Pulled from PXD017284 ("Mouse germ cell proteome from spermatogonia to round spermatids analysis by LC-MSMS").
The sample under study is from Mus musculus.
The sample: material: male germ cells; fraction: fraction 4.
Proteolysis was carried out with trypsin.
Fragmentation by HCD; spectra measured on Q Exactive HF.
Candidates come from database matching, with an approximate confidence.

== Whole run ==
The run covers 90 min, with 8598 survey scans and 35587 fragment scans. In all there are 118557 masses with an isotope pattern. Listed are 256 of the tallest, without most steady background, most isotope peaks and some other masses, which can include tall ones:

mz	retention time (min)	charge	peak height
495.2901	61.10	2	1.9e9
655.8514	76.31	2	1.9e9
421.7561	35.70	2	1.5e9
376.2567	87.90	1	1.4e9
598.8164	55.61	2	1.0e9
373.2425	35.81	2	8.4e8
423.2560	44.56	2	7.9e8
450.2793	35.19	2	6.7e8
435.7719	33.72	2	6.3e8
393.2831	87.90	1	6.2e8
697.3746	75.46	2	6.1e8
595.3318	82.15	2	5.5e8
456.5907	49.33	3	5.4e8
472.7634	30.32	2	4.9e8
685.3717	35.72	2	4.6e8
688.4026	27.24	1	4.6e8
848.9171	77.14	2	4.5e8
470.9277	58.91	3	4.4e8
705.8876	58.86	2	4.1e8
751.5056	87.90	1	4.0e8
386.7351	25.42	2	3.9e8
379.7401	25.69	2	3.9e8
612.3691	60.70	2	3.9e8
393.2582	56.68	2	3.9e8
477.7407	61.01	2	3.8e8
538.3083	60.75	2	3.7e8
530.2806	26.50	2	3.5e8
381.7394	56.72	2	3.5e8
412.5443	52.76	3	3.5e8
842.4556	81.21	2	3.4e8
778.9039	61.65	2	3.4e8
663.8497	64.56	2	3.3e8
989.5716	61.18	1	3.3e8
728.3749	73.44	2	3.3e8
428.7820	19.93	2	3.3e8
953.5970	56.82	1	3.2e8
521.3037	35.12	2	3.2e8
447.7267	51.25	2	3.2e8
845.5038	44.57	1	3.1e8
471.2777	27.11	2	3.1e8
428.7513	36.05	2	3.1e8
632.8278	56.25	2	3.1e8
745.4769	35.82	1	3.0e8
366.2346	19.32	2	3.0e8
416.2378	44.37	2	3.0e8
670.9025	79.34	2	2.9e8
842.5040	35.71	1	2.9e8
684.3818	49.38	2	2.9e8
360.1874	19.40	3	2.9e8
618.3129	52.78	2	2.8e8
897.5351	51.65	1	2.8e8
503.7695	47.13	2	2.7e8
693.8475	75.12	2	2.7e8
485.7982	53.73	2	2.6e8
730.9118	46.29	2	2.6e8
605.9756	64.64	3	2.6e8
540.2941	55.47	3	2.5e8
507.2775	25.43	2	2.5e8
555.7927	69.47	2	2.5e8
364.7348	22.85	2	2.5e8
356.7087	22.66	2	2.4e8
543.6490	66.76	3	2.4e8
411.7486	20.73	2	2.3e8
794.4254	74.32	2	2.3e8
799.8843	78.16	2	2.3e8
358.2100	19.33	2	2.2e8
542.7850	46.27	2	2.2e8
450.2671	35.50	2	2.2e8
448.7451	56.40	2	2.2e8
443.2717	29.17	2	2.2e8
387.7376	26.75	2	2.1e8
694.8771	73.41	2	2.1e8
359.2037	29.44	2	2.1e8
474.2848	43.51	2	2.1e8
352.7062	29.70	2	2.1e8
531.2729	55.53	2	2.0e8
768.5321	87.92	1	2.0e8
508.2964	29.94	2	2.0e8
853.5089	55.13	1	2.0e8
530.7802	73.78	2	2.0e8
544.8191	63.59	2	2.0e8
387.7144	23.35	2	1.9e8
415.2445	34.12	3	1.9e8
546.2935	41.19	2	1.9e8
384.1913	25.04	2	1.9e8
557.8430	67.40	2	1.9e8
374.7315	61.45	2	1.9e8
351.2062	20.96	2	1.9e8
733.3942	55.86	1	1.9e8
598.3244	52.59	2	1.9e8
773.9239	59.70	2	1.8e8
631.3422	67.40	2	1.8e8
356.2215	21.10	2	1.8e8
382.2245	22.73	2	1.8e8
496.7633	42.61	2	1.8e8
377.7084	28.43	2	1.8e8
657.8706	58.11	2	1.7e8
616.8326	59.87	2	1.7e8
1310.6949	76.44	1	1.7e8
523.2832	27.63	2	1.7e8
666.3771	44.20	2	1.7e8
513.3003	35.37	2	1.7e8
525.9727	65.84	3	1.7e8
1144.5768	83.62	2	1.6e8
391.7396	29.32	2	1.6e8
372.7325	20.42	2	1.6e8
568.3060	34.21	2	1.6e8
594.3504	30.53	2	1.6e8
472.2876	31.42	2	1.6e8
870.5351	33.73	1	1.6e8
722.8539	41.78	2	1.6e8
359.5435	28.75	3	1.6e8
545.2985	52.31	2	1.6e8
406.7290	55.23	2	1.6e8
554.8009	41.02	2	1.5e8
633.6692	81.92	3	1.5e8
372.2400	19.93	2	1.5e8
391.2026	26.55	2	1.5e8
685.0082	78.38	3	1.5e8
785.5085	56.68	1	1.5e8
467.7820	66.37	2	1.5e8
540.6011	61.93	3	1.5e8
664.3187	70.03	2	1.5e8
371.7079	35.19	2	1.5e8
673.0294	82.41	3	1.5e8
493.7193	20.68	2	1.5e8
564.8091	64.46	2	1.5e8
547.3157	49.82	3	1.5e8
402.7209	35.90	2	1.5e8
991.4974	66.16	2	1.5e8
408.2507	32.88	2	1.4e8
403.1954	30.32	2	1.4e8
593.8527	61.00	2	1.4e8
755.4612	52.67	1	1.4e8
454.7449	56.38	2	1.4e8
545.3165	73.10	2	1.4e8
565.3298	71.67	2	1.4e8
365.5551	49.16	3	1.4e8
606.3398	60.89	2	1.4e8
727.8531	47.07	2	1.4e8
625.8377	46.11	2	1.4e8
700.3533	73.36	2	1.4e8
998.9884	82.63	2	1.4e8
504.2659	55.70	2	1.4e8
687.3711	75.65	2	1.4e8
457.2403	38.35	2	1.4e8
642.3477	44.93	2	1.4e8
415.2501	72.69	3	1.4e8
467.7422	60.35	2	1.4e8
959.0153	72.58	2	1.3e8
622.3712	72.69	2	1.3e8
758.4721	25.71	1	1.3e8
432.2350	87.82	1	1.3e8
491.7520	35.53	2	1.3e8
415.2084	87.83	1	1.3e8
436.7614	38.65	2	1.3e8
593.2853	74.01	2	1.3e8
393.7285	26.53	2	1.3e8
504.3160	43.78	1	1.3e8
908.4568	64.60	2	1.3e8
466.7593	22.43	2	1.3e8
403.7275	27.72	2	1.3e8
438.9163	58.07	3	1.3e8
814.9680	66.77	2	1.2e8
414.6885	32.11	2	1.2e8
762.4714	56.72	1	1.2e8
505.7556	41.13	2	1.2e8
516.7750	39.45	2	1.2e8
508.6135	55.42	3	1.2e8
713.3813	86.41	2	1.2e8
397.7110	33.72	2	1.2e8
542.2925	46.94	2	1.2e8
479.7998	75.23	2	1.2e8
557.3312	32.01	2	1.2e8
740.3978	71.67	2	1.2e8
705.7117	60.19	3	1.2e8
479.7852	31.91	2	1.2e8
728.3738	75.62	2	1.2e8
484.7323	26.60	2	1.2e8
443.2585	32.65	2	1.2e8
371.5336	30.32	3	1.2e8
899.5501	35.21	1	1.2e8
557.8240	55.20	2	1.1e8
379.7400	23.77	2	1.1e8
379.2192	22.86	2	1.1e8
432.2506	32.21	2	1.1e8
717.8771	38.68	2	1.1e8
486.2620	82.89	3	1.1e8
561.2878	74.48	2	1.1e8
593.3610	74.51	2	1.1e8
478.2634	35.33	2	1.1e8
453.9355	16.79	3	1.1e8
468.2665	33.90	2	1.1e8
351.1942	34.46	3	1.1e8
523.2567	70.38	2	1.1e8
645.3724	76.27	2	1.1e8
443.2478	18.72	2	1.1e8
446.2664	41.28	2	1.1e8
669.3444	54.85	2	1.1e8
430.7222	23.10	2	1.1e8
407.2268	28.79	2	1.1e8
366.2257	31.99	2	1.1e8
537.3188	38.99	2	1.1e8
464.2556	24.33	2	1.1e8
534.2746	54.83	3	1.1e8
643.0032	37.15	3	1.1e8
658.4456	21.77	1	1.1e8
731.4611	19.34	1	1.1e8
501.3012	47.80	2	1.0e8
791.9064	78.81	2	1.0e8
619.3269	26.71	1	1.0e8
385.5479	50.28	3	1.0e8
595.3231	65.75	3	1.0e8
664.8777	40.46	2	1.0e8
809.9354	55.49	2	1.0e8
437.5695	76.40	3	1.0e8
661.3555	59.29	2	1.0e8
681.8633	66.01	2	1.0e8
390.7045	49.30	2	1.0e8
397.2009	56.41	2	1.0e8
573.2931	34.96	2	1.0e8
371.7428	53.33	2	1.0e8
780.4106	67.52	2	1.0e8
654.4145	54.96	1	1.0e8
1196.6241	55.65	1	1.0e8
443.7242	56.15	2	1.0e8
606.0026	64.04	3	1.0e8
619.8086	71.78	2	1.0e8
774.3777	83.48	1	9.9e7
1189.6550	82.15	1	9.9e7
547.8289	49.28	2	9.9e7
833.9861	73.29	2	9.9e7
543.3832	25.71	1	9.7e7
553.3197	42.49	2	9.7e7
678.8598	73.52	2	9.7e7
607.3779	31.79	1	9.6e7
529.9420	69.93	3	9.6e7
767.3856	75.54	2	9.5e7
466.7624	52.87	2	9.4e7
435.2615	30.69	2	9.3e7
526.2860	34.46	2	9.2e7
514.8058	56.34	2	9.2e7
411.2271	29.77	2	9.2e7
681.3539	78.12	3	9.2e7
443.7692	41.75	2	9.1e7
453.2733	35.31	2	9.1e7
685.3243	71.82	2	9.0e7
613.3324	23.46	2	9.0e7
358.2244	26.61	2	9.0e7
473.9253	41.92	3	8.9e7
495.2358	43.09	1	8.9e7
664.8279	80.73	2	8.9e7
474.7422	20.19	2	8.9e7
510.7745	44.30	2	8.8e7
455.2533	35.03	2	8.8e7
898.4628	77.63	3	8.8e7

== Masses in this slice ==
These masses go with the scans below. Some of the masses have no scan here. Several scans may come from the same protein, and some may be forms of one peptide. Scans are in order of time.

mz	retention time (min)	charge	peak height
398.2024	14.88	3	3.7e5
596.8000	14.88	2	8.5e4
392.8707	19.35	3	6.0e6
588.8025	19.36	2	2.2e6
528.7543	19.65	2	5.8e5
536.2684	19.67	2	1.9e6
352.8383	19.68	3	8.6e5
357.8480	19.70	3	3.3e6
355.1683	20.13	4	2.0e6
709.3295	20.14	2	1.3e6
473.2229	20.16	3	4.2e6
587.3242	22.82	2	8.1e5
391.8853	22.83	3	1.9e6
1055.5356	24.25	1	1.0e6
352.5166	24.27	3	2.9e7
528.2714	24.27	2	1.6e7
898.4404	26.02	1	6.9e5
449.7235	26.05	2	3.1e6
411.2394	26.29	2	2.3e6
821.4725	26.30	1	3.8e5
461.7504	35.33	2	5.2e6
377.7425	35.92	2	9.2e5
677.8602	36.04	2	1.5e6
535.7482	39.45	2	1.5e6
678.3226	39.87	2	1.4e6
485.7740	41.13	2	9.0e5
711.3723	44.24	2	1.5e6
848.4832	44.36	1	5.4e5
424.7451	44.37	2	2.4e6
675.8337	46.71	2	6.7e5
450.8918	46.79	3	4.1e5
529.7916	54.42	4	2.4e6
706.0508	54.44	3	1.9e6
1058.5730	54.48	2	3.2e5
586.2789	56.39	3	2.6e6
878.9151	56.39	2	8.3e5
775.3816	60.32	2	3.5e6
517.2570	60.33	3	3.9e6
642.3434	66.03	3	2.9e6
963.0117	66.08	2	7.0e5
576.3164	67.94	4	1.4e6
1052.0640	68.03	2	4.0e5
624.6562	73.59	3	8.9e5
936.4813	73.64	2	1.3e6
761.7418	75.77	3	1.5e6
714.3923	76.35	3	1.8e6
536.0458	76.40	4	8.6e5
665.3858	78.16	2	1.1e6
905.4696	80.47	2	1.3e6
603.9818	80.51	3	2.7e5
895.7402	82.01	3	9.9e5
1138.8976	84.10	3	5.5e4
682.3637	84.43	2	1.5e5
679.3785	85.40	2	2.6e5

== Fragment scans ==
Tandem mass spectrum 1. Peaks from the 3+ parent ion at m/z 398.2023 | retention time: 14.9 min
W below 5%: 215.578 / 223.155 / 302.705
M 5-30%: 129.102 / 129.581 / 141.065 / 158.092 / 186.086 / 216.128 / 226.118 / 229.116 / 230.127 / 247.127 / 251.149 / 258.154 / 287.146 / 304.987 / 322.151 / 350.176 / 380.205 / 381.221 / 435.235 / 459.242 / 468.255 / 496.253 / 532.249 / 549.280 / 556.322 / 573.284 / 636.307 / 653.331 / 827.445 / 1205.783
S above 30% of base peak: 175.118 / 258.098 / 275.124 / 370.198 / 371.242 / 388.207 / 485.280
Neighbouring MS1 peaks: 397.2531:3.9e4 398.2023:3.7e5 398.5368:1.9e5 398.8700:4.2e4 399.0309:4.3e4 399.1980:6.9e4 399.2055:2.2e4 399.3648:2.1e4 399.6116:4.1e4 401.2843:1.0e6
Ions assigned: 175.12 [y1 +R], 322.15 [y2 +M(ox)], 435.24 [y3 +L], 549.28 [y4 +N], 275.12 [b2 +HH], 388.21 [b3 +I], 459.24 [b4 +A], 230.13 [b4++], 573.28 [b5 +N], 287.15 [b5++], 158.09 [y1-NH3], 258.15 [y2-CH4SO], 485.28 [y4-CH4SO], 532.25 [y4-NH3], 370.20 [b3-H2O], 247.13 [a2], 186.09 [AN internal], 223.16 [HI-CO internal], 251.15 [HI internal]
Possible identities:
* HHIANANLM(ox)R 99%

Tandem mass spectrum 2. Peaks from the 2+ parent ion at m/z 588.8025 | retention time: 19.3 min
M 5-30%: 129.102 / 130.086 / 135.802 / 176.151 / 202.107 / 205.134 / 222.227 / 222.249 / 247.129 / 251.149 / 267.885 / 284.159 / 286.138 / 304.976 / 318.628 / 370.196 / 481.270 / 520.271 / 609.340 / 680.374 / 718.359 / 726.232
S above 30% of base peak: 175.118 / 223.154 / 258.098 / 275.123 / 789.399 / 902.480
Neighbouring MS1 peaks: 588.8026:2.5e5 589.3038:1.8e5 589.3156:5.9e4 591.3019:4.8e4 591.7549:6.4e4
Ions assigned: 175.12 [y1 +R], 718.36 [y6], 789.40 [y7 +A], 902.48 [y8 +I], 520.27 [y9++ +H], 275.12 [b2 +HH], 370.20 [b3-H2O], 247.13 [a2], 223.15 [HI-CO internal], 251.15 [HI internal]
Possible identities:
* HHIANANLMR 99%

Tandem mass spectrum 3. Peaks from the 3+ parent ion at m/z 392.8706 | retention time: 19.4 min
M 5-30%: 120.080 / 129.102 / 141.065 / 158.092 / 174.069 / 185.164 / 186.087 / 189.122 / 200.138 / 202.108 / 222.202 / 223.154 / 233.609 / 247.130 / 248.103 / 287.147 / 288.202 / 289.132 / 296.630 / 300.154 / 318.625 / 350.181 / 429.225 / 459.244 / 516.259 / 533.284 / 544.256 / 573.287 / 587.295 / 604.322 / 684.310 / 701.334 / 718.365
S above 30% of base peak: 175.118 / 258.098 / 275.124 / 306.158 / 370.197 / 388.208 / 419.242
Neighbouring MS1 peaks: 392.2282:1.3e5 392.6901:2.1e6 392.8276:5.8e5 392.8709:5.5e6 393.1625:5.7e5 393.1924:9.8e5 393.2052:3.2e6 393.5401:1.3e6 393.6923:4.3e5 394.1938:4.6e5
Same neutral mass as scan 2, in a different charge state and at about the same time. Shared peaks include that scan's b2, y1 and y6.
Ions assigned: 175.12 [y1 +R], 306.16 [y2 +M], 419.24 [y3 +L], 533.28 [y4 +N], 604.32 [y5 +A], 718.37 [y6 +N], 275.12 [b2 +HH], 388.21 [b3 +I], 459.24 [b4 +A], 573.29 [b5 +N], 287.15 [b5++], 158.09 [y1-NH3], 289.13 [y2-NH3], 516.26 [y4-NH3], 587.30 [y5-NH3], 701.33 [y6-NH3], 370.20 [b3-H2O], 247.13 [a2], 186.09 [AN internal]
Possible identities:
* HHIANANLMR 99%

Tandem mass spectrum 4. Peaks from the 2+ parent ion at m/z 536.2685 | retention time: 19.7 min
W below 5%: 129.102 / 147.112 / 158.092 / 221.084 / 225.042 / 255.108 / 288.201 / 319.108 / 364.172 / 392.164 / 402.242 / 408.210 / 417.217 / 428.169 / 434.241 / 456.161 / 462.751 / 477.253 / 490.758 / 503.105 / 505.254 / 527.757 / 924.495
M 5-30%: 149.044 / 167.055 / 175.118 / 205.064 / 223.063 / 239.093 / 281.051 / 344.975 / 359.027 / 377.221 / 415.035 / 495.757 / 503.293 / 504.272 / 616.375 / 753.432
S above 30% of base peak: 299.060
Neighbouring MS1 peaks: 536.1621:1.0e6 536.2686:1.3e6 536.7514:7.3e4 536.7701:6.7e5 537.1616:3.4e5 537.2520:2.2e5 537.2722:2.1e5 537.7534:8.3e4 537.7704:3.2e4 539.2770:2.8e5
Ions assigned: 175.12 [y1 +R], 288.20 [y2 +L], 402.24 [y3 +N], 503.29 [y4 +T], 616.38 [y5 +L], 753.43 [y6 +H], 377.22 [y6++], 434.24 [y7++ +N], 924.50 [y8 +G], 462.75 [y8++], 205.06 [b2 +M(ox)G], 319.11 [b3 +N], 456.16 [b4 +H], 158.09 [y1-NH3], 255.11 [b3-CH4SO], 392.16 [b4-CH4SO], 428.17 [a4], 504.27 [prec-CH4SO++], 527.76 [prec-NH3++]
Possible identities:
* M(ox)GNHLTNLR 99%

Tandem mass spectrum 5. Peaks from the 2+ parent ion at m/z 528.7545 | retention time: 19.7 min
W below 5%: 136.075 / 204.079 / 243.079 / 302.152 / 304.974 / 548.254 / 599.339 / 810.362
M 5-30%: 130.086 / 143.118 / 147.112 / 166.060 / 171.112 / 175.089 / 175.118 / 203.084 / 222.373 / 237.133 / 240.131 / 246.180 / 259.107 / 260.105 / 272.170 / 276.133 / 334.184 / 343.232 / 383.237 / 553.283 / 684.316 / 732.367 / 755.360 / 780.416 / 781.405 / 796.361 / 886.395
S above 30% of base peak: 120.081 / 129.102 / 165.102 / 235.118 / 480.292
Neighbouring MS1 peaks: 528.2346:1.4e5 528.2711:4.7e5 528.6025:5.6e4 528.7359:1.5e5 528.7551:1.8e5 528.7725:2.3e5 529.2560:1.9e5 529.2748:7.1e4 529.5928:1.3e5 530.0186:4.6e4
Ions assigned: 175.12 [y1 +R], 272.17 [y2 +P], 553.28 [y5 +GSH], 684.32 [y6 +M], 755.36 [y7 +A], 886.40 [y8 +M], 171.11 [b2 +VA], 302.15 [b3 +M], 143.12 [a2], 260.11 [AMG internal]
Possible identities:
* VAMAMGSHPR 99%
Probable second peptide in the scan: FQYHPHVK, 2+, precursor 528.27. Ions: 147.11 [y1], 246.18 [y2], 276.13 [b2], 383.24 [y3], 480.29 [y4], 780.42 [y6], 810.36 [b6]

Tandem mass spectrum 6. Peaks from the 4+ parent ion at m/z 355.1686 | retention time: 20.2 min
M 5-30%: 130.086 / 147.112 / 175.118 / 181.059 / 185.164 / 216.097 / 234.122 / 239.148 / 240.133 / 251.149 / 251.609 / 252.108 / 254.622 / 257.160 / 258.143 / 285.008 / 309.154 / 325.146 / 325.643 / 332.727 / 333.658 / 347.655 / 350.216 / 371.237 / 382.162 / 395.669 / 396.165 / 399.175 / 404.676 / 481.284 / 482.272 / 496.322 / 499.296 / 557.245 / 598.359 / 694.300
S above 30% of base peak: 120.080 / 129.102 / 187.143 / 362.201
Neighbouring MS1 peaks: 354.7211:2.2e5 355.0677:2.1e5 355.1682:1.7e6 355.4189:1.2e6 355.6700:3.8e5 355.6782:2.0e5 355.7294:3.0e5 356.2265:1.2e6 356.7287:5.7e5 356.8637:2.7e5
Ions assigned: 147.11 [y1 +K], 362.20 [y3 +SQ], 557.25 [b5], 694.30 [b6 +H], 347.66 [b6++], 404.68 [b7++ +N], 129.10 [y1-H2O], 130.09 [y1-NH3], 257.16 [y2-H2O], 258.14 [y2-NH3], 395.67 [b7-H2O++], 396.17 [b7-NH3++], 399.18 [HNF internal], 120.08 [imm F]
Possible identities:
* GTHNFHNFTSQK 90%

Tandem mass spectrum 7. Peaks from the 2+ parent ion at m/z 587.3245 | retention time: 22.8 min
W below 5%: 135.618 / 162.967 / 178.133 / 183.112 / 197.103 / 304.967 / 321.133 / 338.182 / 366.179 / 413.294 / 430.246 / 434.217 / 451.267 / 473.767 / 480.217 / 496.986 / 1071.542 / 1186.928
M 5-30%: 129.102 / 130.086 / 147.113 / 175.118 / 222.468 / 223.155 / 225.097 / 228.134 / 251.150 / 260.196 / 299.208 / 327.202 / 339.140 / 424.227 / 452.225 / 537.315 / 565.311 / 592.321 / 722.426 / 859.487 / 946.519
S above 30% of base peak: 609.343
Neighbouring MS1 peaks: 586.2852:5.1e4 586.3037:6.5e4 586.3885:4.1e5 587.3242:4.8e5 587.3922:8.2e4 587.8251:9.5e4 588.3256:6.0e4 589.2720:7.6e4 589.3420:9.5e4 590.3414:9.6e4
Ions assigned: 175.12 [y1 +R], 609.34 [y5], 722.43 [y6 +L], 859.49 [y7 +H], 430.25 [y7++], 946.52 [y8 +S], 473.77 [y8++], 228.13 [b2 +IN], 452.23 [b4 +SH], 565.31 [b5 +L], 592.32 [y5-NH3], 434.22 [b4-H2O], 424.23 [a4], 537.32 [a5], 197.10 [SH-CO internal], 223.16 [HL-CO internal], 225.10 [SH internal], 251.15 [HL internal], 338.18 [SHL internal], 339.14 [NSH internal]
Possible identities:
* INSHLPSHIR 99%

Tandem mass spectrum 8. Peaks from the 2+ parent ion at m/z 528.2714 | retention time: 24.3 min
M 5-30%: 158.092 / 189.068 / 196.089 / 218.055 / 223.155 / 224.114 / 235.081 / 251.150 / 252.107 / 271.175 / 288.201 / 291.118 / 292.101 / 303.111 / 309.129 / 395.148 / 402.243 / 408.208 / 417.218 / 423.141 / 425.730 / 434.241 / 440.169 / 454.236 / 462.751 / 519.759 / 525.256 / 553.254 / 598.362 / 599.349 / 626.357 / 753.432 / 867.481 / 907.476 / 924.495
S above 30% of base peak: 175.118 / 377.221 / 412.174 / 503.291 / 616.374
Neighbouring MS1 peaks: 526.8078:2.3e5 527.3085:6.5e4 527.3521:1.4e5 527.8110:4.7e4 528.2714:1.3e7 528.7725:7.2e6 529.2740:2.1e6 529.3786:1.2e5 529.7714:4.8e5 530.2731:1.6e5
Relative to scan 4, the neutral mass is about 15.99 Da lighter. The peaks in common include that scan's y3, y4, y5, y6, y6++, y7++, y8 and y8++. Shifted by that mass: scan 4's b2 to 189.07, b3 to 303.11, b4 to 440.17.
Ions assigned: 175.12 [y1 +R], 288.20 [y2 +L], 402.24 [y3 +N], 503.29 [y4 +T], 616.37 [y5 +L], 753.43 [y6 +H], 377.22 [y6++], 867.48 [y7 +N], 434.24 [y7++], 924.50 [y8 +G], 462.75 [y8++], 189.07 [b2 +MG], 303.11 [b3 +N], 440.17 [b4 +H], 553.25 [b5 +L], 158.09 [y1-NH3], 271.18 [y2-NH3], 598.36 [y5-H2O], 599.35 [y5-NH3], 425.73 [y7-NH3++], 907.48 [y8-NH3], 454.24 [y8-NH3++], 423.14 [b4-NH3], 412.17 [a4], 525.26 [a5], 519.76 [prec-NH3++], 223.16 [HL-CO internal], 224.11 [NH-CO internal], 251.15 [HL internal], 252.11 [NH internal], 309.13 [GNH internal]
Possible identities:
* MGNHLTNLR 99%

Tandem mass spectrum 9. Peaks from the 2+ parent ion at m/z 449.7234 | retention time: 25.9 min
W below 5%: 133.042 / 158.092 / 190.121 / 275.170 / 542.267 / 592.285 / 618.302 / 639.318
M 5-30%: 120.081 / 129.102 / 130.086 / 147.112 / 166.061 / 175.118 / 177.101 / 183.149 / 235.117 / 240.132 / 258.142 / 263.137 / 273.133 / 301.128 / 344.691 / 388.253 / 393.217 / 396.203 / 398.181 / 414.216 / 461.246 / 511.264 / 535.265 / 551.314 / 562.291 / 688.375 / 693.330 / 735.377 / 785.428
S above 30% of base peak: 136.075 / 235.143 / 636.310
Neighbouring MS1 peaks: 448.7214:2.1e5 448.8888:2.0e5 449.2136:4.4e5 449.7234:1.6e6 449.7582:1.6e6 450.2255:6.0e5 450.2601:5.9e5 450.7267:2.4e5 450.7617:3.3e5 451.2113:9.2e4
Ions assigned: 175.12 [y1 +R], 535.27 [y4 +SC(cam)L], 636.31 [y5 +T], 735.38 [y6 +V], 263.14 [b2 +YV], 158.09 [y1-NH3], 618.30 [y5-H2O], 235.14 [a2], 133.04 [imm C(cam)], 136.08 [imm Y]
Possible identities:
* YVTSC(cam)LR 95%
Probable second peptide in the scan: LPHYLQK, 2+, precursor 449.76. Ions: 147.11 [y1], 275.17 [y2], 388.25 [y3], 511.26 [b4], 551.31 [y4], 688.38 [y5], 785.43 [y6]

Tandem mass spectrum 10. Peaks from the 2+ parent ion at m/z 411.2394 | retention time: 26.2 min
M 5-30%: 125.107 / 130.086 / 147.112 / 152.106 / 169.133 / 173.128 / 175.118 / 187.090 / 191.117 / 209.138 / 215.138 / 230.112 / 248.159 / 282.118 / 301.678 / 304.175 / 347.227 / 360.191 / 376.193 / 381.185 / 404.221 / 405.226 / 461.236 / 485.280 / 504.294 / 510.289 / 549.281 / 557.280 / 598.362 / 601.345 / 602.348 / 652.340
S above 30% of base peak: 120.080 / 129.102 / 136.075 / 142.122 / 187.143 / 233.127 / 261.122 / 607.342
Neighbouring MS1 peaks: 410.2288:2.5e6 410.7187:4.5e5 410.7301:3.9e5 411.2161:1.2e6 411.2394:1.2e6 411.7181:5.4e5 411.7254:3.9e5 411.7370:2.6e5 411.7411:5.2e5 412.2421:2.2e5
Ions assigned: 147.11 [y1 +K], 248.16 [y2 +T], 347.23 [y3 +V], 510.29 [y4 +Y], 607.34 [y5 +P], 304.18 [y5++], 215.14 [b2 +LT], 129.10 [y1-H2O], 130.09 [y1-NH3], 187.14 [a2], 360.19 [PYV internal], 461.24 [TPYV internal], 136.08 [imm Y]
Possible identities:
* LTPYVTK 99%

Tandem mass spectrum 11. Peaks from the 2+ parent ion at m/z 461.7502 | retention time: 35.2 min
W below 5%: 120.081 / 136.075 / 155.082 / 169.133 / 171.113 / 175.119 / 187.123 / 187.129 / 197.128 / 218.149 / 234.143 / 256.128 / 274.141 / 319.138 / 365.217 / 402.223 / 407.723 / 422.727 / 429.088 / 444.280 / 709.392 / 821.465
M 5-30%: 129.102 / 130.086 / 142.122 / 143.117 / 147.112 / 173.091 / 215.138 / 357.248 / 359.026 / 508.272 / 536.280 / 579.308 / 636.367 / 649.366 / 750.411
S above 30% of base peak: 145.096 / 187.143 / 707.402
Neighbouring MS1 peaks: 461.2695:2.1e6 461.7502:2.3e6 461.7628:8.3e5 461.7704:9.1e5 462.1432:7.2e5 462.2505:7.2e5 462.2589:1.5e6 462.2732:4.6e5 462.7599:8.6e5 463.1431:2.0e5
Ions assigned: 147.11 [y1 +K], 218.15 [y2 +A], 365.22 [y3 +F], 536.28 [y5 +GN], 649.37 [y6 +L], 750.41 [y7 +T], 173.09 [b2 +TA], 274.14 [b3 +T], 129.10 [y1-H2O], 130.09 [y1-NH3], 402.22 [y8-H2O++], 155.08 [b2-H2O], 256.13 [b3-H2O], 145.10 [a2], 319.14 [GNF internal], 120.08 [imm F]
Possible identities:
* TATLGNFAK 99%

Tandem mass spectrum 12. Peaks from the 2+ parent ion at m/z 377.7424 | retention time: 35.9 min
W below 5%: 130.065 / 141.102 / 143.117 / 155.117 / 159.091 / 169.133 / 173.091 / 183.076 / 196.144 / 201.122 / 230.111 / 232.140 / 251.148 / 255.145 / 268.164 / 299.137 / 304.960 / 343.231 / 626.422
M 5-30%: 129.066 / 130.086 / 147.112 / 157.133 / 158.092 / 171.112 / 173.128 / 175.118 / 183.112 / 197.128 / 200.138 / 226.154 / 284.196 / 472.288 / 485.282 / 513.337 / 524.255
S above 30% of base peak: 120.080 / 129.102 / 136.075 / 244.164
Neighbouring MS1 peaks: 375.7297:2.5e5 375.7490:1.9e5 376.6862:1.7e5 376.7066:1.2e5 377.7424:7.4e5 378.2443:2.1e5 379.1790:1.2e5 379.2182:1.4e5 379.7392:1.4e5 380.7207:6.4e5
Ions assigned: 147.11 [y1 +K], 244.16 [y2 +P], 343.23 [y3 +V], 513.34 [y5 +GL], 626.42 [y6 +I], 129.07 [b2 +GA], 129.10 [y1-H2O], 130.09 [y1-NH3], 226.15 [y2-H2O], 284.20 [IGL internal]
Possible identities:
* GAIGLVPK 99%

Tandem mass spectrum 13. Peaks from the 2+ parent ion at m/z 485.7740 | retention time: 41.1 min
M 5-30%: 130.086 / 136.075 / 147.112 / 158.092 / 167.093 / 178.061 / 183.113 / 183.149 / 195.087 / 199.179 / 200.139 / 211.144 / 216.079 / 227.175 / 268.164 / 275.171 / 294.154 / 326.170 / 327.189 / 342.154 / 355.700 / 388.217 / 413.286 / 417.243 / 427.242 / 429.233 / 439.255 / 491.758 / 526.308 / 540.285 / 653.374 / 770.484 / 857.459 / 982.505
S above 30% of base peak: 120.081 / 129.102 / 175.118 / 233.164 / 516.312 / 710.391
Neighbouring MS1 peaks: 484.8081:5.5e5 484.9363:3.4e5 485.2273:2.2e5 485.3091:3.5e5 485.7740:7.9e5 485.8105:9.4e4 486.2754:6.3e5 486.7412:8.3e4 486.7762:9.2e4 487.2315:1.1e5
Ions assigned: 175.12 [y1 +R], 417.24 [y3 +LE], 516.31 [y4 +V], 653.37 [y5 +H], 327.19 [y5++], 710.39 [y6 +G], 355.70 [y6++], 857.46 [y7 +F], 429.23 [y7++], 158.09 [y1-NH3], 233.16 [a2], 167.09 [GH-CO internal], 195.09 [GH internal], 294.15 [GHV internal], 342.15 [FGH internal], 120.08 [imm F]
Possible identities:
* LFGHVLER 99%

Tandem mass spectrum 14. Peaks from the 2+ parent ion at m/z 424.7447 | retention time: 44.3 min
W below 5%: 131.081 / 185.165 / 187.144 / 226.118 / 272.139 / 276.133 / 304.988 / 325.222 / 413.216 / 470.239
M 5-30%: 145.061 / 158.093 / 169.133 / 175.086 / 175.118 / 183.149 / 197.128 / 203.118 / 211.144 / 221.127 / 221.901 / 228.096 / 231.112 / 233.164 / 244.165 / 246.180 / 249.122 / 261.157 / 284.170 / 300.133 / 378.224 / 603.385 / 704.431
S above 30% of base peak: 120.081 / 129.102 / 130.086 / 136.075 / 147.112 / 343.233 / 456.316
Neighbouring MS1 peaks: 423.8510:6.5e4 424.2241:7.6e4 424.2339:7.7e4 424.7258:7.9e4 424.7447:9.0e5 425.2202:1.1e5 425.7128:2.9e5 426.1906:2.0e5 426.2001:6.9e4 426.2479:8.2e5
Ions assigned: 147.11 [y1 +K], 246.18 [y2 +V], 343.23 [y3 +P], 456.32 [y4 +L], 603.39 [y5 +F], 704.43 [y6 +T], 145.06 [b2 +GS], 129.10 [y1-H2O], 130.09 [y1-NH3], 325.22 [y3-H2O], 228.10 [b3-H2O], 169.13 [PV-CO internal], 183.15 [LP-CO internal], 197.13 [PV internal], 211.14 [LP internal], 221.13 [TF-CO internal], 231.11 [TF-H2O internal], 233.16 [FL-CO internal], 249.12 [TF internal], 261.16 [FL internal], 120.08 [imm F]
Possible identities:
* GSTFLPVK 99%

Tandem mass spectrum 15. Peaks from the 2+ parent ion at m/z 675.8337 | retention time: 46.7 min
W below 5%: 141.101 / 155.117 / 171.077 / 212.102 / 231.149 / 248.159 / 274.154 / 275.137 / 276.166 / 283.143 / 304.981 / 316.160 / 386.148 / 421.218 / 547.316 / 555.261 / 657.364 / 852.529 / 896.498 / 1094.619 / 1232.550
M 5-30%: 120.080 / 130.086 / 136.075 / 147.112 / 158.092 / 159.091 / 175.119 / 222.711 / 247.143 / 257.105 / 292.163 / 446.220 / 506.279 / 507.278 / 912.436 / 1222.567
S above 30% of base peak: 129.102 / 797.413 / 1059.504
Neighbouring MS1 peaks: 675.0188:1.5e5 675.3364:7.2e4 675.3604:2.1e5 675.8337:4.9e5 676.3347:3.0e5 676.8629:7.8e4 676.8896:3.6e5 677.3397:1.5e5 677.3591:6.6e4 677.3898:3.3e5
Ions assigned: 175.12 [y1 +R], 547.32 [y5], 797.41 [y7 +SY], 912.44 [y8 +N(deam)], 1059.50 [y9 +F], 1222.57 [y10 +Y], 292.16 [b2 +KY], 158.09 [y1-NH3], 316.16 [y3-NH3], 274.15 [b2-H2O], 275.14 [b2-NH3], 421.22 [b3-H2O], 120.08 [imm F], 136.08 [imm Y]
Possible identities:
* KYFN(deam)SYTLTGR 98%

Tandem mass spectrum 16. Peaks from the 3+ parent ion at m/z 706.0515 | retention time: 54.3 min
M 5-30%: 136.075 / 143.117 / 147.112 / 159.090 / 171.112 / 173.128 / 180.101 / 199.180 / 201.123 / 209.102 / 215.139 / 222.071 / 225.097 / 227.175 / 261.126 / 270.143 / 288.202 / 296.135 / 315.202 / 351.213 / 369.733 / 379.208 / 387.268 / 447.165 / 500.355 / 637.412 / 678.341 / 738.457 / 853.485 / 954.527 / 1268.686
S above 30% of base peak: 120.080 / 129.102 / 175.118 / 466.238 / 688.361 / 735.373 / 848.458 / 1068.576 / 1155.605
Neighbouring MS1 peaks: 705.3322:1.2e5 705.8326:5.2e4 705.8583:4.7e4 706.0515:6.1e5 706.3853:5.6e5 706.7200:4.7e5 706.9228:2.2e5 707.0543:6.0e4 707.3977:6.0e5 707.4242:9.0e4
Ions assigned: 175.12 [y1 +R], 288.20 [y2 +I], 387.27 [y3 +V], 500.36 [y4 +L], 637.41 [y5 +H], 738.46 [y6 +T], 369.73 [y6++], 853.49 [y7 +D], 954.53 [y8 +T], 1068.58 [y10 +GG], 1155.61 [y11 +S], 1268.69 [y12 +I], 171.11 [b2 +AV], 379.21 [b4 +AH], 466.24 [b5 +S], 735.37 [b8 +PTA], 848.46 [b9 +L], 143.12 [a2], 351.21 [a4], 173.13 [IS-CO internal], 199.18 [LI-CO internal], 201.12 [IS internal], 209.10 [AH internal], 225.10 [HS internal], 227.18 [LI internal], 270.14 [PTA internal], 296.14 [AHS internal]
Possible identities:
* AVAHSPTALISGGTDTHLVIR 99%

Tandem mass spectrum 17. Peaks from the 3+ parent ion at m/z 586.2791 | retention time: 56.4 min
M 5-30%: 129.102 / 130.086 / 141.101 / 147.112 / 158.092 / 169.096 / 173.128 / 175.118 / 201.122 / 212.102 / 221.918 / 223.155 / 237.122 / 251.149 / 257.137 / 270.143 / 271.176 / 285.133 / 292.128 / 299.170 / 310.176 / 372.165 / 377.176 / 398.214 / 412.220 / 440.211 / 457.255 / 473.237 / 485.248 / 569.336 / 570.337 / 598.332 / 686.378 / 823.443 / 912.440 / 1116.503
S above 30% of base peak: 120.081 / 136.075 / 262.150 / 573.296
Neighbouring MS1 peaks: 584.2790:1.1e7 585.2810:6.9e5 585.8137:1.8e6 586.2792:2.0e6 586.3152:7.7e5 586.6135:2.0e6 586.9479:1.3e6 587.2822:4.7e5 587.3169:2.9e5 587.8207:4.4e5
Ions assigned: 147.11 [y1 +K], 310.18 [y2 +Y], 473.24 [y3 +Y], 237.12 [y3++], 912.44 [y7], 169.10 [b2 +PA], 270.14 [b3 +T], 129.10 [y1-H2O], 130.09 [y1-NH3], 141.10 [a2], 440.21 [PNLD internal], 120.08 [imm F], 136.08 [imm Y]
Possible identities:
* PATYQFHPNLDYYK 90%

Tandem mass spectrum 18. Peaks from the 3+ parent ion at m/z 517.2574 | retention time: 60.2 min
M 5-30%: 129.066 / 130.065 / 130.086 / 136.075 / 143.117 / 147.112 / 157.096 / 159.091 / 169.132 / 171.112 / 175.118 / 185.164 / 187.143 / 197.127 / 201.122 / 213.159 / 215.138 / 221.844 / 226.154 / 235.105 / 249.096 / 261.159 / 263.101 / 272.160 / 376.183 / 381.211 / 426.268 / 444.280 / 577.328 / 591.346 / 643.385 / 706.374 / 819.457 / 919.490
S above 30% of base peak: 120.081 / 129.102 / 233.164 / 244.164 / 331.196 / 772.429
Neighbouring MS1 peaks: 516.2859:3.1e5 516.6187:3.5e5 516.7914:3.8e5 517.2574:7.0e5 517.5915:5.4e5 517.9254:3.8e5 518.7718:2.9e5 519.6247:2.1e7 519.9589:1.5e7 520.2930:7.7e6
Ions assigned: 147.11 [y1 +K], 244.16 [y2 +P], 331.20 [y3 +S], 444.28 [y4 +L], 591.35 [y5 +F], 706.37 [y6 +D], 819.46 [y7 +L], 129.10 [y1-H2O], 130.09 [y1-NH3], 226.15 [y2-H2O], 157.10 [y3-H2O++], 426.27 [y4-H2O], 187.14 [TL-CO internal], 197.13 [TL-H2O internal], 201.12 [LS internal], 215.14 [TL internal], 233.16 [FL-CO internal], 235.11 [DF-CO internal], 261.16 [FL internal], 263.10 [DF internal], 376.18 [LDF internal], 120.08 [imm F], 136.08 [imm Y]
Possible identities:
* NSQHYTLDFLSPK 99%

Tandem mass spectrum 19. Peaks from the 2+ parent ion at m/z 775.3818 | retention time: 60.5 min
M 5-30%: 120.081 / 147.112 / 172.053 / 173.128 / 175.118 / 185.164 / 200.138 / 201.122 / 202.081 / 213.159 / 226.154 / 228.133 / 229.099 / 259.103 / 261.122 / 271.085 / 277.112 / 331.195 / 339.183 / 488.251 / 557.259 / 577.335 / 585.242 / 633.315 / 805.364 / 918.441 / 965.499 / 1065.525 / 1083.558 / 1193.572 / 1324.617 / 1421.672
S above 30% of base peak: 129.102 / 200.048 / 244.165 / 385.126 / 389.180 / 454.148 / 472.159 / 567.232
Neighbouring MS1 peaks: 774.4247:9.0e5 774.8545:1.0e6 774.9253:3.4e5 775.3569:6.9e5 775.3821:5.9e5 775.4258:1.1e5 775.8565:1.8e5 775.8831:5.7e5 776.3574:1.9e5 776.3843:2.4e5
Same neutral mass as scan 18, in a different charge state and at about the same time. Recurring here: that scan's y1, y2 and y3.
Ions assigned: 147.11 [y1 +K], 244.17 [y2 +P], 331.20 [y3 +S], 1083.56 [y9], 202.08 [b2 +NS], 129.10 [y1-H2O], 226.15 [y2-H2O], 120.08 [imm F]
Possible identities:
* NSQHYTLDFLSPK 90%

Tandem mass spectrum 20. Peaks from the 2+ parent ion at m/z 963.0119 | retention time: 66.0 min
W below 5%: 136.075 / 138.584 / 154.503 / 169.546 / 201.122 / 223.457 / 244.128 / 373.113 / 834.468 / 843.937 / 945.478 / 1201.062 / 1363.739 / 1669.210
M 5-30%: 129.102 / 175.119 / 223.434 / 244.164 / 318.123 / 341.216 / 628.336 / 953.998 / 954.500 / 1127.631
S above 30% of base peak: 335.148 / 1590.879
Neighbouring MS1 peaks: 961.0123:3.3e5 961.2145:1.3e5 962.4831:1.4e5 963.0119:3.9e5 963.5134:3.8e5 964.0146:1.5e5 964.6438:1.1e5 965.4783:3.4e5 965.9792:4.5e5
Ions assigned: 175.12 [y1 +R], 335.15 [y2 +C(cam)], 1127.63 [y9], 834.47 [y14++], 1590.88 [b14], 318.12 [y2-NH3], 1363.74 [y11-NH3], 954.00 [prec-H2O++], 954.50 [prec-NH3++], 201.12 [LS internal]
Possible identities:
* QELSSPRPQLLLLDC(cam)R 90%

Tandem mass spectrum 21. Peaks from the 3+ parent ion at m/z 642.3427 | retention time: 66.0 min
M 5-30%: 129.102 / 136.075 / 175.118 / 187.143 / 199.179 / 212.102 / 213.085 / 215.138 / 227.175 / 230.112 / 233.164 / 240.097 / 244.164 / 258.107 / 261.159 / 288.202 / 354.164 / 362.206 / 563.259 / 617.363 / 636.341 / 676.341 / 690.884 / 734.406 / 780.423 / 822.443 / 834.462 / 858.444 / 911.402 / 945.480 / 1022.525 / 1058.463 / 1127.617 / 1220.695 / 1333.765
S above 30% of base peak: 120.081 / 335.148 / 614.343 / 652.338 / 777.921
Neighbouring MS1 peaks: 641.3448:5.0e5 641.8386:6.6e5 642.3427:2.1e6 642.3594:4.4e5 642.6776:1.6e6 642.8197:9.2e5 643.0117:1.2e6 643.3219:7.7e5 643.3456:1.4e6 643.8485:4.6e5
Same neutral mass as scan 20, at another charge and at about the same time. Recurring here: that scan's y1, y2, y9 and y14++.
Ions assigned: 175.12 [y1 +R], 335.15 [y2 +C(cam)], 563.26 [y4 +LD], 676.34 [y5 +L], 1127.62 [y9], 690.88 [y11++ +PR], 734.41 [y12++ +S], 777.92 [y13++ +S], 834.46 [y14++ +L], 258.11 [b2 +QE], 240.10 [b2-H2O], 354.16 [b3-NH3], 230.11 [a2], 636.34 [prec-H2O+++], 199.18 [LL-CO internal], 227.18 [LL internal]
Possible identities:
* QELSSPRPQLLLLDC(cam)R 99%

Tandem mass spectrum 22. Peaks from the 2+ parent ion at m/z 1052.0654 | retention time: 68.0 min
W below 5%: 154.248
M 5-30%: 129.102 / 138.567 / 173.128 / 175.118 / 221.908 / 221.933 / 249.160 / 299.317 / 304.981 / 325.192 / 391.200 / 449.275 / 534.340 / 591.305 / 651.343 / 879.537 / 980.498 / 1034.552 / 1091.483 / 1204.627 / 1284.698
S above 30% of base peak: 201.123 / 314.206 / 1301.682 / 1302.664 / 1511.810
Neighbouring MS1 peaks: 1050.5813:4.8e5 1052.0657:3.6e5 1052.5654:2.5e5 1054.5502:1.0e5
Ions assigned: 175.12 [y1 +R], 534.34 [y4 +VFL], 1204.63 [y10], 1301.68 [y11 +P], 651.34 [y11++], 1511.81 [y13 +PL], 201.12 [b2 +TV], 314.21 [b3 +L], 173.13 [a2]
Possible identities:
* TVLYNPLPPKNESDVFLR with an M+1 precursor 90%

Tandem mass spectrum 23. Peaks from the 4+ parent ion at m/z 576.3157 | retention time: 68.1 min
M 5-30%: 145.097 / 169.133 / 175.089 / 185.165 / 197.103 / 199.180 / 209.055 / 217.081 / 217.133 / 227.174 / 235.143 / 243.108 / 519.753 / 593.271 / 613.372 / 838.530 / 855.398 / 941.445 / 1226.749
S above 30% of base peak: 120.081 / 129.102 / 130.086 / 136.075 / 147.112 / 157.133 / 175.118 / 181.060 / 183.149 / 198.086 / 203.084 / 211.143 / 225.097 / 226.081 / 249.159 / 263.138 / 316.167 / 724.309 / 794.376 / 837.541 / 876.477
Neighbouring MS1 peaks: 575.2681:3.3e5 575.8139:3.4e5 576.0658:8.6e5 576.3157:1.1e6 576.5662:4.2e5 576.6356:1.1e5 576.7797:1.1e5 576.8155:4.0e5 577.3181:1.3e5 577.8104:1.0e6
Ions assigned: 147.11 [y1 +K], 837.54 [y8], 613.37 [y11++ +FQL], 243.11 [b2 +QN], 129.10 [y1-H2O], 130.09 [y1-NH3], 225.10 [b2-H2O], 226.08 [b2-NH3], 120.08 [imm F]
Possible identities:
* QNPLDEQHIFQLPVRPAAVK with an M+2 precursor 60%
* other 40%

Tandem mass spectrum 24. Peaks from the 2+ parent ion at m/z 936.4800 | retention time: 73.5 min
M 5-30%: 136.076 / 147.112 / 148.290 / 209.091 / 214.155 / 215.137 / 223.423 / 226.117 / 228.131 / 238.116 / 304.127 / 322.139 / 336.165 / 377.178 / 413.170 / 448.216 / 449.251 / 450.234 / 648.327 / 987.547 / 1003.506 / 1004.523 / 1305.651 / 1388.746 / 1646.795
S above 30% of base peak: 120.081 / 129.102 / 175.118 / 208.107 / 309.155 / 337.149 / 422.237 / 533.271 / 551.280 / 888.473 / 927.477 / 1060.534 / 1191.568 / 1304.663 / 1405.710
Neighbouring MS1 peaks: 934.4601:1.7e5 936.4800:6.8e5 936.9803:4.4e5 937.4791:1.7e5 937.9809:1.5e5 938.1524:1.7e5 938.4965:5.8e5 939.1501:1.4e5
Ions assigned: 175.12 [y1 +R], 448.22 [y4 +SAD], 648.33 [y6 +SL], 1003.51 [y10], 1060.53 [y11 +G], 1191.57 [y12 +M], 1304.66 [y13 +L], 1405.71 [y14 +T], 226.12 [b2 +QP], 208.11 [b2-H2O], 209.09 [b2-NH3], 336.17 [b4-H2O], 337.15 [b4-NH3], 449.25 [b5-H2O], 450.23 [b5-NH3], 551.28 [b6-NH3], 927.48 [prec-H2O++], 215.14 [IT internal], 228.13 [GGI internal]
Possible identities:
* QPGAITLMGGGIQSLSADR 99%

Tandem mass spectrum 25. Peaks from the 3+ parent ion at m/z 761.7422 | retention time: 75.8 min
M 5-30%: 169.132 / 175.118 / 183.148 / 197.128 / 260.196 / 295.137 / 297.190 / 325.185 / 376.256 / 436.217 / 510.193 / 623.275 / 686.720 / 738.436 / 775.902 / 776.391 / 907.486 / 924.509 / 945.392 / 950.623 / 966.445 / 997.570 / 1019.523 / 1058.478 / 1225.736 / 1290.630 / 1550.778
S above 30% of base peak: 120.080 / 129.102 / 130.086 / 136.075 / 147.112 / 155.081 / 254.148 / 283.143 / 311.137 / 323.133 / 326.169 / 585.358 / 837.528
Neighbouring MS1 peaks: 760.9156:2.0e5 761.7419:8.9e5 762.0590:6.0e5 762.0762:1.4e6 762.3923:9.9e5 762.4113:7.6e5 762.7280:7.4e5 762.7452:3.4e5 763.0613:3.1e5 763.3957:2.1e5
Ions assigned: 147.11 [y1 +K], 837.53 [y8], 950.62 [y9 +L], 1225.74 [y11 +FQ], 738.44 [y13++ +HI], 924.51 [y16++ +DEQ], 686.72 [y18+++ +PL], 323.13 [b3 +(pyro)-QNP], 436.22 [b4 +L], 945.39 [b8], 1058.48 [b9 +I], 1019.52 [b18++], 129.10 [y1-H2O], 130.09 [y1-NH3], 295.14 [a3], 325.19 [NPL internal], 326.17 [PLD internal], 510.19 [DEQH internal], 120.08 [imm F]
Possible identities:
* (pyro)-QNPLDEQHIFQLPVRPAAVK 90%

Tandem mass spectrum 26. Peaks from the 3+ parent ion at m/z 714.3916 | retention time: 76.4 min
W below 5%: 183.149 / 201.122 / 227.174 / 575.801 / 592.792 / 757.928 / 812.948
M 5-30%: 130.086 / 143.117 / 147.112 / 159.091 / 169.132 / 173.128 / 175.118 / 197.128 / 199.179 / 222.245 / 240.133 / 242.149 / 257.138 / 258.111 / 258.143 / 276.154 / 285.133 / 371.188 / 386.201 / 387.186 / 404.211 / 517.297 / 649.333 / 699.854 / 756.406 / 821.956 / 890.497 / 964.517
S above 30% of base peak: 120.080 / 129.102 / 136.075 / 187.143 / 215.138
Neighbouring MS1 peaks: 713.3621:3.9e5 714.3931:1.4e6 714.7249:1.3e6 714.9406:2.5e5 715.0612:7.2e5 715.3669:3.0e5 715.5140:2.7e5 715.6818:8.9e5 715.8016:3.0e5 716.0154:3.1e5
Ions assigned: 147.11 [y1 +K], 276.15 [y2 +E], 404.21 [y3 +Q], 517.30 [y4 +L], 757.93 [y12++], 821.96 [y13++ +Q], 890.50 [y14++ +H], 215.14 [b2 +TL], 699.85 [b11++], 756.41 [b12++ +L], 812.95 [b13++ +I], 129.10 [y1-H2O], 130.09 [y1-NH3], 258.14 [y2-H2O], 386.20 [y3-H2O], 387.19 [y3-NH3], 197.13 [b2-H2O], 187.14 [a2], 199.18 [LI-CO internal], 227.17 [LI internal], 242.15 [QL internal], 257.14 [FH-CO internal], 285.13 [FH internal], 371.19 [LQE internal], 120.08 [imm F]
Possible identities:
* TLFHQLRPEEFLILQEK 99%

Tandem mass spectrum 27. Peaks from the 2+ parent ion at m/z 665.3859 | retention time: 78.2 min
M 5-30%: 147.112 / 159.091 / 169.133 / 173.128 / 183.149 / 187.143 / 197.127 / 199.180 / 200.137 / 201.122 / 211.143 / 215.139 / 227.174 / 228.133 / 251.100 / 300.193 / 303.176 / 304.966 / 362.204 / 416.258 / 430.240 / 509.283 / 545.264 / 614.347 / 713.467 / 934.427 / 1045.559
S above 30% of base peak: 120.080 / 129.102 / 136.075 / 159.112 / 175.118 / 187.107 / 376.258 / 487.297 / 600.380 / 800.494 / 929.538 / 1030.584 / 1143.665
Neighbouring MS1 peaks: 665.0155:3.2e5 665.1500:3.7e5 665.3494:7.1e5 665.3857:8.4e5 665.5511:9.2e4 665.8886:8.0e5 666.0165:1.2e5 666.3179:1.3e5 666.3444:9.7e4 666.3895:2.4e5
Ions assigned: 175.12 [y1 +R], 303.18 [y2 +Q], 416.26 [y3 +L], 487.30 [y4 +A], 600.38 [y5 +L], 713.47 [y6 +L], 800.49 [y7 +S], 929.54 [y8 +E], 1030.58 [y9 +T], 1143.67 [y10 +L], 187.11 [b2 +SV], 300.19 [b3 +L], 159.11 [a2], 173.13 [SL-CO internal], 187.14 [LT-CO internal], 197.13 [LT-H2O internal], 199.18 [LL-CO internal], 201.12 [SL internal], 215.14 [LT internal], 227.17 [LL internal]
Possible identities:
* SVLTESLLALQR 99%

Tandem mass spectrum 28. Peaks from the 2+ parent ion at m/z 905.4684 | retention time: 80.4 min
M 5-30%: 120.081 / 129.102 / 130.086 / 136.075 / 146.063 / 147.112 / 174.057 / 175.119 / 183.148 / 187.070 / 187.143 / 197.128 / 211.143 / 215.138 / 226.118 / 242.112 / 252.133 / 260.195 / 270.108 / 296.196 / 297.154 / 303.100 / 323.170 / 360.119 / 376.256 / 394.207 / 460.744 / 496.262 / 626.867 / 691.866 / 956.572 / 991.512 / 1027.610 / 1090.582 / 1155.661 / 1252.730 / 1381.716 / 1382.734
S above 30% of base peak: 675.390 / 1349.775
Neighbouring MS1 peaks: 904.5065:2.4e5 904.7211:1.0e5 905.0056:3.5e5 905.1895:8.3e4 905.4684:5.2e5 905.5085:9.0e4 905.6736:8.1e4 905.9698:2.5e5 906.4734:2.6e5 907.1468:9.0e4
Ions assigned: 147.11 [y1 +K], 260.20 [y2 +L], 956.57 [y10], 1027.61 [y11 +A], 1155.66 [y13 +GA], 1252.73 [y14 +P], 626.87 [y14++], 1349.78 [y15 +P], 675.39 [y15++], 174.06 [b1 +(ac)-M], 303.10 [b2 +E], 360.12 [b3 +G], 129.10 [y1-H2O], 130.09 [y1-NH3], 146.06 [a1], 187.07 [EG internal], 226.12 [PGA internal], 252.13 [PPG internal], 297.15 [PGAA internal], 323.17 [PPGA internal], 394.21 [PPGAA internal]
Possible identities:
* (ac)-MEGTPPGAAPSSALAAVLK 99%

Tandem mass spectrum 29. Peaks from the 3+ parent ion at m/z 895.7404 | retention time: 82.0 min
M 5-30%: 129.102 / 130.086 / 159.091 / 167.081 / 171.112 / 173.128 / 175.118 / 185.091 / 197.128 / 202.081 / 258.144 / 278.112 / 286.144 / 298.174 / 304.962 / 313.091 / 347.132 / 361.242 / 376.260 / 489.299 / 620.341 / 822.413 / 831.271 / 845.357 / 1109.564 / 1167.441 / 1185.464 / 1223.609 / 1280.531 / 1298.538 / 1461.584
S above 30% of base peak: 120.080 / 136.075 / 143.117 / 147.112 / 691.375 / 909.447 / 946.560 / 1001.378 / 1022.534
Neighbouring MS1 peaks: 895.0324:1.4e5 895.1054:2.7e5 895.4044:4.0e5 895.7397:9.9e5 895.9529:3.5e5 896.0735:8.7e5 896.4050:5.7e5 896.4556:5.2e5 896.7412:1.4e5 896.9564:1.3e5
Ions assigned: 147.11 [y1 +K], 361.24 [y3 +TL], 489.30 [y4 +Q], 620.34 [y5 +M], 691.38 [y6 +A], 822.41 [y7 +M], 909.45 [y8 +S], 1022.53 [y9 +L], 1109.56 [y10 +S], 1223.61 [y11 +N], 171.11 [b2 +AV], 286.14 [b3 +D], 1001.38 [b9], 1185.46 [b11 +PS], 1298.54 [b12 +L], 129.10 [y1-H2O], 130.09 [y1-NH3], 1167.44 [b11-H2O], 1280.53 [b12-H2O], 143.12 [a2], 258.14 [a3], 167.08 [PS-H2O internal], 185.09 [PS internal], 202.08 [NS internal], 278.11 [YN internal], 298.17 [PSL internal], 136.08 [imm Y]
Possible identities:
* AVDMTC(cam)HGEPSLYNSLSMAMQTLK with an M+1 precursor 99%

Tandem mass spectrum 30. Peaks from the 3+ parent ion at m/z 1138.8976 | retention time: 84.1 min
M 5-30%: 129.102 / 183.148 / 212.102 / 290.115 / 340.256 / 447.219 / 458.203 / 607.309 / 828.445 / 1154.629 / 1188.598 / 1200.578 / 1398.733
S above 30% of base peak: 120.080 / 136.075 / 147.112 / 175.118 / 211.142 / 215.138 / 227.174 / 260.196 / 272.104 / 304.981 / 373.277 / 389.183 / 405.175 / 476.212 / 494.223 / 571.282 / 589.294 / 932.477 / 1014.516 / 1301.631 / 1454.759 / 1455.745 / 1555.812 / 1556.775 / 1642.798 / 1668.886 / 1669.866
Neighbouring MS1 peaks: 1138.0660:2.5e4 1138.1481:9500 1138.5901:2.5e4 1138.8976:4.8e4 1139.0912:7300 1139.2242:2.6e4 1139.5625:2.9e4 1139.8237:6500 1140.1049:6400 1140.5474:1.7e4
Ions assigned: 175.12 [y1 +R], 828.45 [y7], 1014.52 [y9 +GE], 1200.58 [y10 +W], 1301.63 [y11 +T], 1642.80 [y14 +PLM], 1188.60 [b13], 1555.81 [b17], 129.10 [a2], 120.08 [imm F]
Possible identities:
* VGGFGFVATPSPAPGVNESPLMTWGEVENTPLR with an M+1 precursor 90%

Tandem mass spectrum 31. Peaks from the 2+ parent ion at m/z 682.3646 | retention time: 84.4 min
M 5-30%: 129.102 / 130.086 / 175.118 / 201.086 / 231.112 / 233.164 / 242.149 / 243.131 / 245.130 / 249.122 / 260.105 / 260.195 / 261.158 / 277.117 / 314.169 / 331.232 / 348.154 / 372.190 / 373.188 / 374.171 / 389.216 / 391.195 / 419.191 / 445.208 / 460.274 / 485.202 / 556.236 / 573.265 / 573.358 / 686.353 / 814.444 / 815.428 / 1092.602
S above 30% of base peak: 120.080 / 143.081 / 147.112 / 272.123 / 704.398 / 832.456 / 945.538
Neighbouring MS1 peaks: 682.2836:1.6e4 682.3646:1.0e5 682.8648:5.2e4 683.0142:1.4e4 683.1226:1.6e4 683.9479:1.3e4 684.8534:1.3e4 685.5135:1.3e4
Ions assigned: 147.11 [y1 +K], 260.20 [y2 +I], 331.23 [y3 +A], 460.27 [y4 +E], 573.36 [y5 +L], 704.40 [y6 +M], 832.46 [y7 +Q], 945.54 [y8 +L], 1092.60 [y9 +F], 143.08 [b2 +AA], 272.12 [b3 +E], 419.19 [b4 +F], 129.10 [y1-H2O], 130.09 [y1-NH3], 814.44 [y7-H2O], 815.43 [y7-NH3], 391.20 [a4], 201.09 [AE internal], 233.16 [FL-CO internal], 242.15 [LQ internal], 243.13 [LE internal], 245.13 [ML internal], 249.12 [EF-CO internal], 260.11 [QM internal], 261.16 [FL internal], 277.12 [EF internal], 314.17 [LEA internal], 348.15 [AEF internal], 373.19 [LQM internal], 374.17 [MLE internal], 389.22 [FLQ internal], 445.21 [MLEA internal], 120.08 [imm F]
Possible identities:
* AAEFLQMLEAIK 99%

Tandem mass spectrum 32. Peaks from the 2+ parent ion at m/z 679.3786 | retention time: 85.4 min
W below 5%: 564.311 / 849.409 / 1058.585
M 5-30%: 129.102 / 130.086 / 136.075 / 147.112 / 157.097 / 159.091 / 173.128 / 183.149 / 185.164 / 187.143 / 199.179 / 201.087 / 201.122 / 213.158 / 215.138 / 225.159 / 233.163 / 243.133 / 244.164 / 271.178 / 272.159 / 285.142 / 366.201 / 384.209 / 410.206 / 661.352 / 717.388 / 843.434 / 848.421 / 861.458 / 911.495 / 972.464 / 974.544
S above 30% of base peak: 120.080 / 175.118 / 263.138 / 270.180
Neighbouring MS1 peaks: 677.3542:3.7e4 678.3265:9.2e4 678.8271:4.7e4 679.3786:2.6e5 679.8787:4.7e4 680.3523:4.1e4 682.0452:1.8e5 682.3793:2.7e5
Ions assigned: no ion series assigned
Possible identities: unidentified

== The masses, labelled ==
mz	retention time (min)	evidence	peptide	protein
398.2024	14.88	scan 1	HHIANANLM(ox)R	Dhps
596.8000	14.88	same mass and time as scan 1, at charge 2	HHIANANLM(ox)R	Dhps
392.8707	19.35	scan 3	HHIANANLMR	Dhps
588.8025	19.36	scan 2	HHIANANLMR	Dhps
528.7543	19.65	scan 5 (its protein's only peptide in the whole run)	VAMAMGSHPR	Kif3c (rests on one peptide)
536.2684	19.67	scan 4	M(ox)GNHLTNLR	Ftl1
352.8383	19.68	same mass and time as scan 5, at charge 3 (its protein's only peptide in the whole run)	VAMAMGSHPR	Kif3c (rests on one peptide)
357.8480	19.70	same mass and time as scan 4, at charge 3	M(ox)GNHLTNLR	Ftl1
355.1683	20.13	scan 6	GTHNFHNFTSQK	Pus1
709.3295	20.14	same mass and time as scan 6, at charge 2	GTHNFHNFTSQK	Pus1
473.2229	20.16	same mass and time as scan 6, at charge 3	GTHNFHNFTSQK	Pus1
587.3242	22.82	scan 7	INSHLPSHIR	Pus1
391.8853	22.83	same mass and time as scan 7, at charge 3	INSHLPSHIR	Pus1
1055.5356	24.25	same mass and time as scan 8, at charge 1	MGNHLTNLR	Ftl1
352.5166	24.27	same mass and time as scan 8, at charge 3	MGNHLTNLR	Ftl1
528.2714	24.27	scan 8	MGNHLTNLR	Ftl1
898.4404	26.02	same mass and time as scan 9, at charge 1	YVTSC(cam)LR	Brd4
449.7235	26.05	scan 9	YVTSC(cam)LR	Brd4
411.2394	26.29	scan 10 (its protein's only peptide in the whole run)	LTPYVTK	Per1 (rests on one peptide)
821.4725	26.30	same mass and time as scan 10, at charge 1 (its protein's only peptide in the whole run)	LTPYVTK	Per1 (rests on one peptide)
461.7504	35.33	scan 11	TATLGNFAK	Rps2
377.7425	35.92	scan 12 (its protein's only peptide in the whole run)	GAIGLVPK	Skap2 (rests on one peptide)
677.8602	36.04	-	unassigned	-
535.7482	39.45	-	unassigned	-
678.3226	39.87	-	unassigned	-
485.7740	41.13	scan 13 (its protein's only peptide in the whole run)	LFGHVLER	P3h4 (rests on one peptide)
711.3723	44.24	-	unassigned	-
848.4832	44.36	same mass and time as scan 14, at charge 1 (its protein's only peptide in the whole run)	GSTFLPVK	Pdgfra (rests on one peptide)
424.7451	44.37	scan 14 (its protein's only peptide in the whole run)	GSTFLPVK	Pdgfra (rests on one peptide)
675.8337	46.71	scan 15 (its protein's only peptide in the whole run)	KYFN(deam)SYTLTGR	Atp5mk (rests on one peptide)
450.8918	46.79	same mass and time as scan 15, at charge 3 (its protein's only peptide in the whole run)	KYFN(deam)SYTLTGR	Atp5mk (rests on one peptide)
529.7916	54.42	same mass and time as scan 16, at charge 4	AVAHSPTALISGGTDTHLVIR	Utp4
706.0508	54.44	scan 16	AVAHSPTALISGGTDTHLVIR	Utp4
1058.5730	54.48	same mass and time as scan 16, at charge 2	AVAHSPTALISGGTDTHLVIR	Utp4
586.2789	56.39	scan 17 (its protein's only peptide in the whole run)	PATYQFHPNLDYYK	Tbc1d5 (rests on one peptide)
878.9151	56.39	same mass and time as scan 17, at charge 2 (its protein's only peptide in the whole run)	PATYQFHPNLDYYK	Tbc1d5 (rests on one peptide)
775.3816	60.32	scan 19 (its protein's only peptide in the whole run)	NSQHYTLDFLSPK	Zbtb16 (rests on one peptide)
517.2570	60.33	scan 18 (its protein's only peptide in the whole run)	NSQHYTLDFLSPK	Zbtb16 (rests on one peptide)
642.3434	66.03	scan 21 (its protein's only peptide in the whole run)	QELSSPRPQLLLLDC(cam)R	Dusp9 (rests on one peptide)
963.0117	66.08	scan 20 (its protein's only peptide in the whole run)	QELSSPRPQLLLLDC(cam)R	Dusp9 (rests on one peptide)
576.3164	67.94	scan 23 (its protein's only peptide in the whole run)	QNPLDEQHIFQLPVRPAAVK with an M+2 precursor (uncertain)	Zwilch, if the peptide is right (rests on one peptide)
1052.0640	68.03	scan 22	TVLYNPLPPKNESDVFLR with an M+1 precursor	Utp4
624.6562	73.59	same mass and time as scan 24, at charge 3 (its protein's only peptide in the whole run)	QPGAITLMGGGIQSLSADR	Gga2 (rests on one peptide)
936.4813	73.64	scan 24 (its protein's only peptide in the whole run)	QPGAITLMGGGIQSLSADR	Gga2 (rests on one peptide)
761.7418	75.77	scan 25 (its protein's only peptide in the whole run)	(pyro)-QNPLDEQHIFQLPVRPAAVK	Zwilch (rests on one peptide)
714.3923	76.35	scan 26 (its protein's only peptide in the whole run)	TLFHQLRPEEFLILQEK	Znfx1 (rests on one peptide)
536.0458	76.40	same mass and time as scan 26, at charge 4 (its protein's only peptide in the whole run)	TLFHQLRPEEFLILQEK	Znfx1 (rests on one peptide)
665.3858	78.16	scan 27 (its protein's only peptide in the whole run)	SVLTESLLALQR	Chfr (rests on one peptide)
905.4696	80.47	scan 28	(ac)-MEGTPPGAAPSSALAAVLK	Dhps
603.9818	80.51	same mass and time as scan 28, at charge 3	(ac)-MEGTPPGAAPSSALAAVLK	Dhps
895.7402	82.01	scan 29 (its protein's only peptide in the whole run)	AVDMTC(cam)HGEPSLYNSLSMAMQTLK with an M+1 precursor	Gtf2h2 (rests on one peptide)
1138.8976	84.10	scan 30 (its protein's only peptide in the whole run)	VGGFGFVATPSPAPGVNESPLMTWGEVENTPLR with an M+1 precursor	Ess2 (rests on one peptide)
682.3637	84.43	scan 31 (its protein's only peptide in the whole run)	AAEFLQMLEAIK	Znf131 (rests on one peptide)
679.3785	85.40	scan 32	unassigned	-

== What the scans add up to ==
- Scans 1, 2, 3 and 28: 2 peptides of Deoxyhypusine synthase (Dhps, Q3TXU5). These scans cover residues 1-19 and 288-297 of its 369 residues.
- Scans 6 and 7: 2 peptides of Pseudouridylate synthase 1 homolog (Pus1, Q9WU56). These scans cover residues 166-175 and 237-248 of its 423 residues.
- Scans 16 and 22: 2 peptides of U3 small nucleolar RNA-associated protein 4 homolog (Utp4, Q8R2N2). These scans cover residues 292-312 and 618-635 of its 686 residues.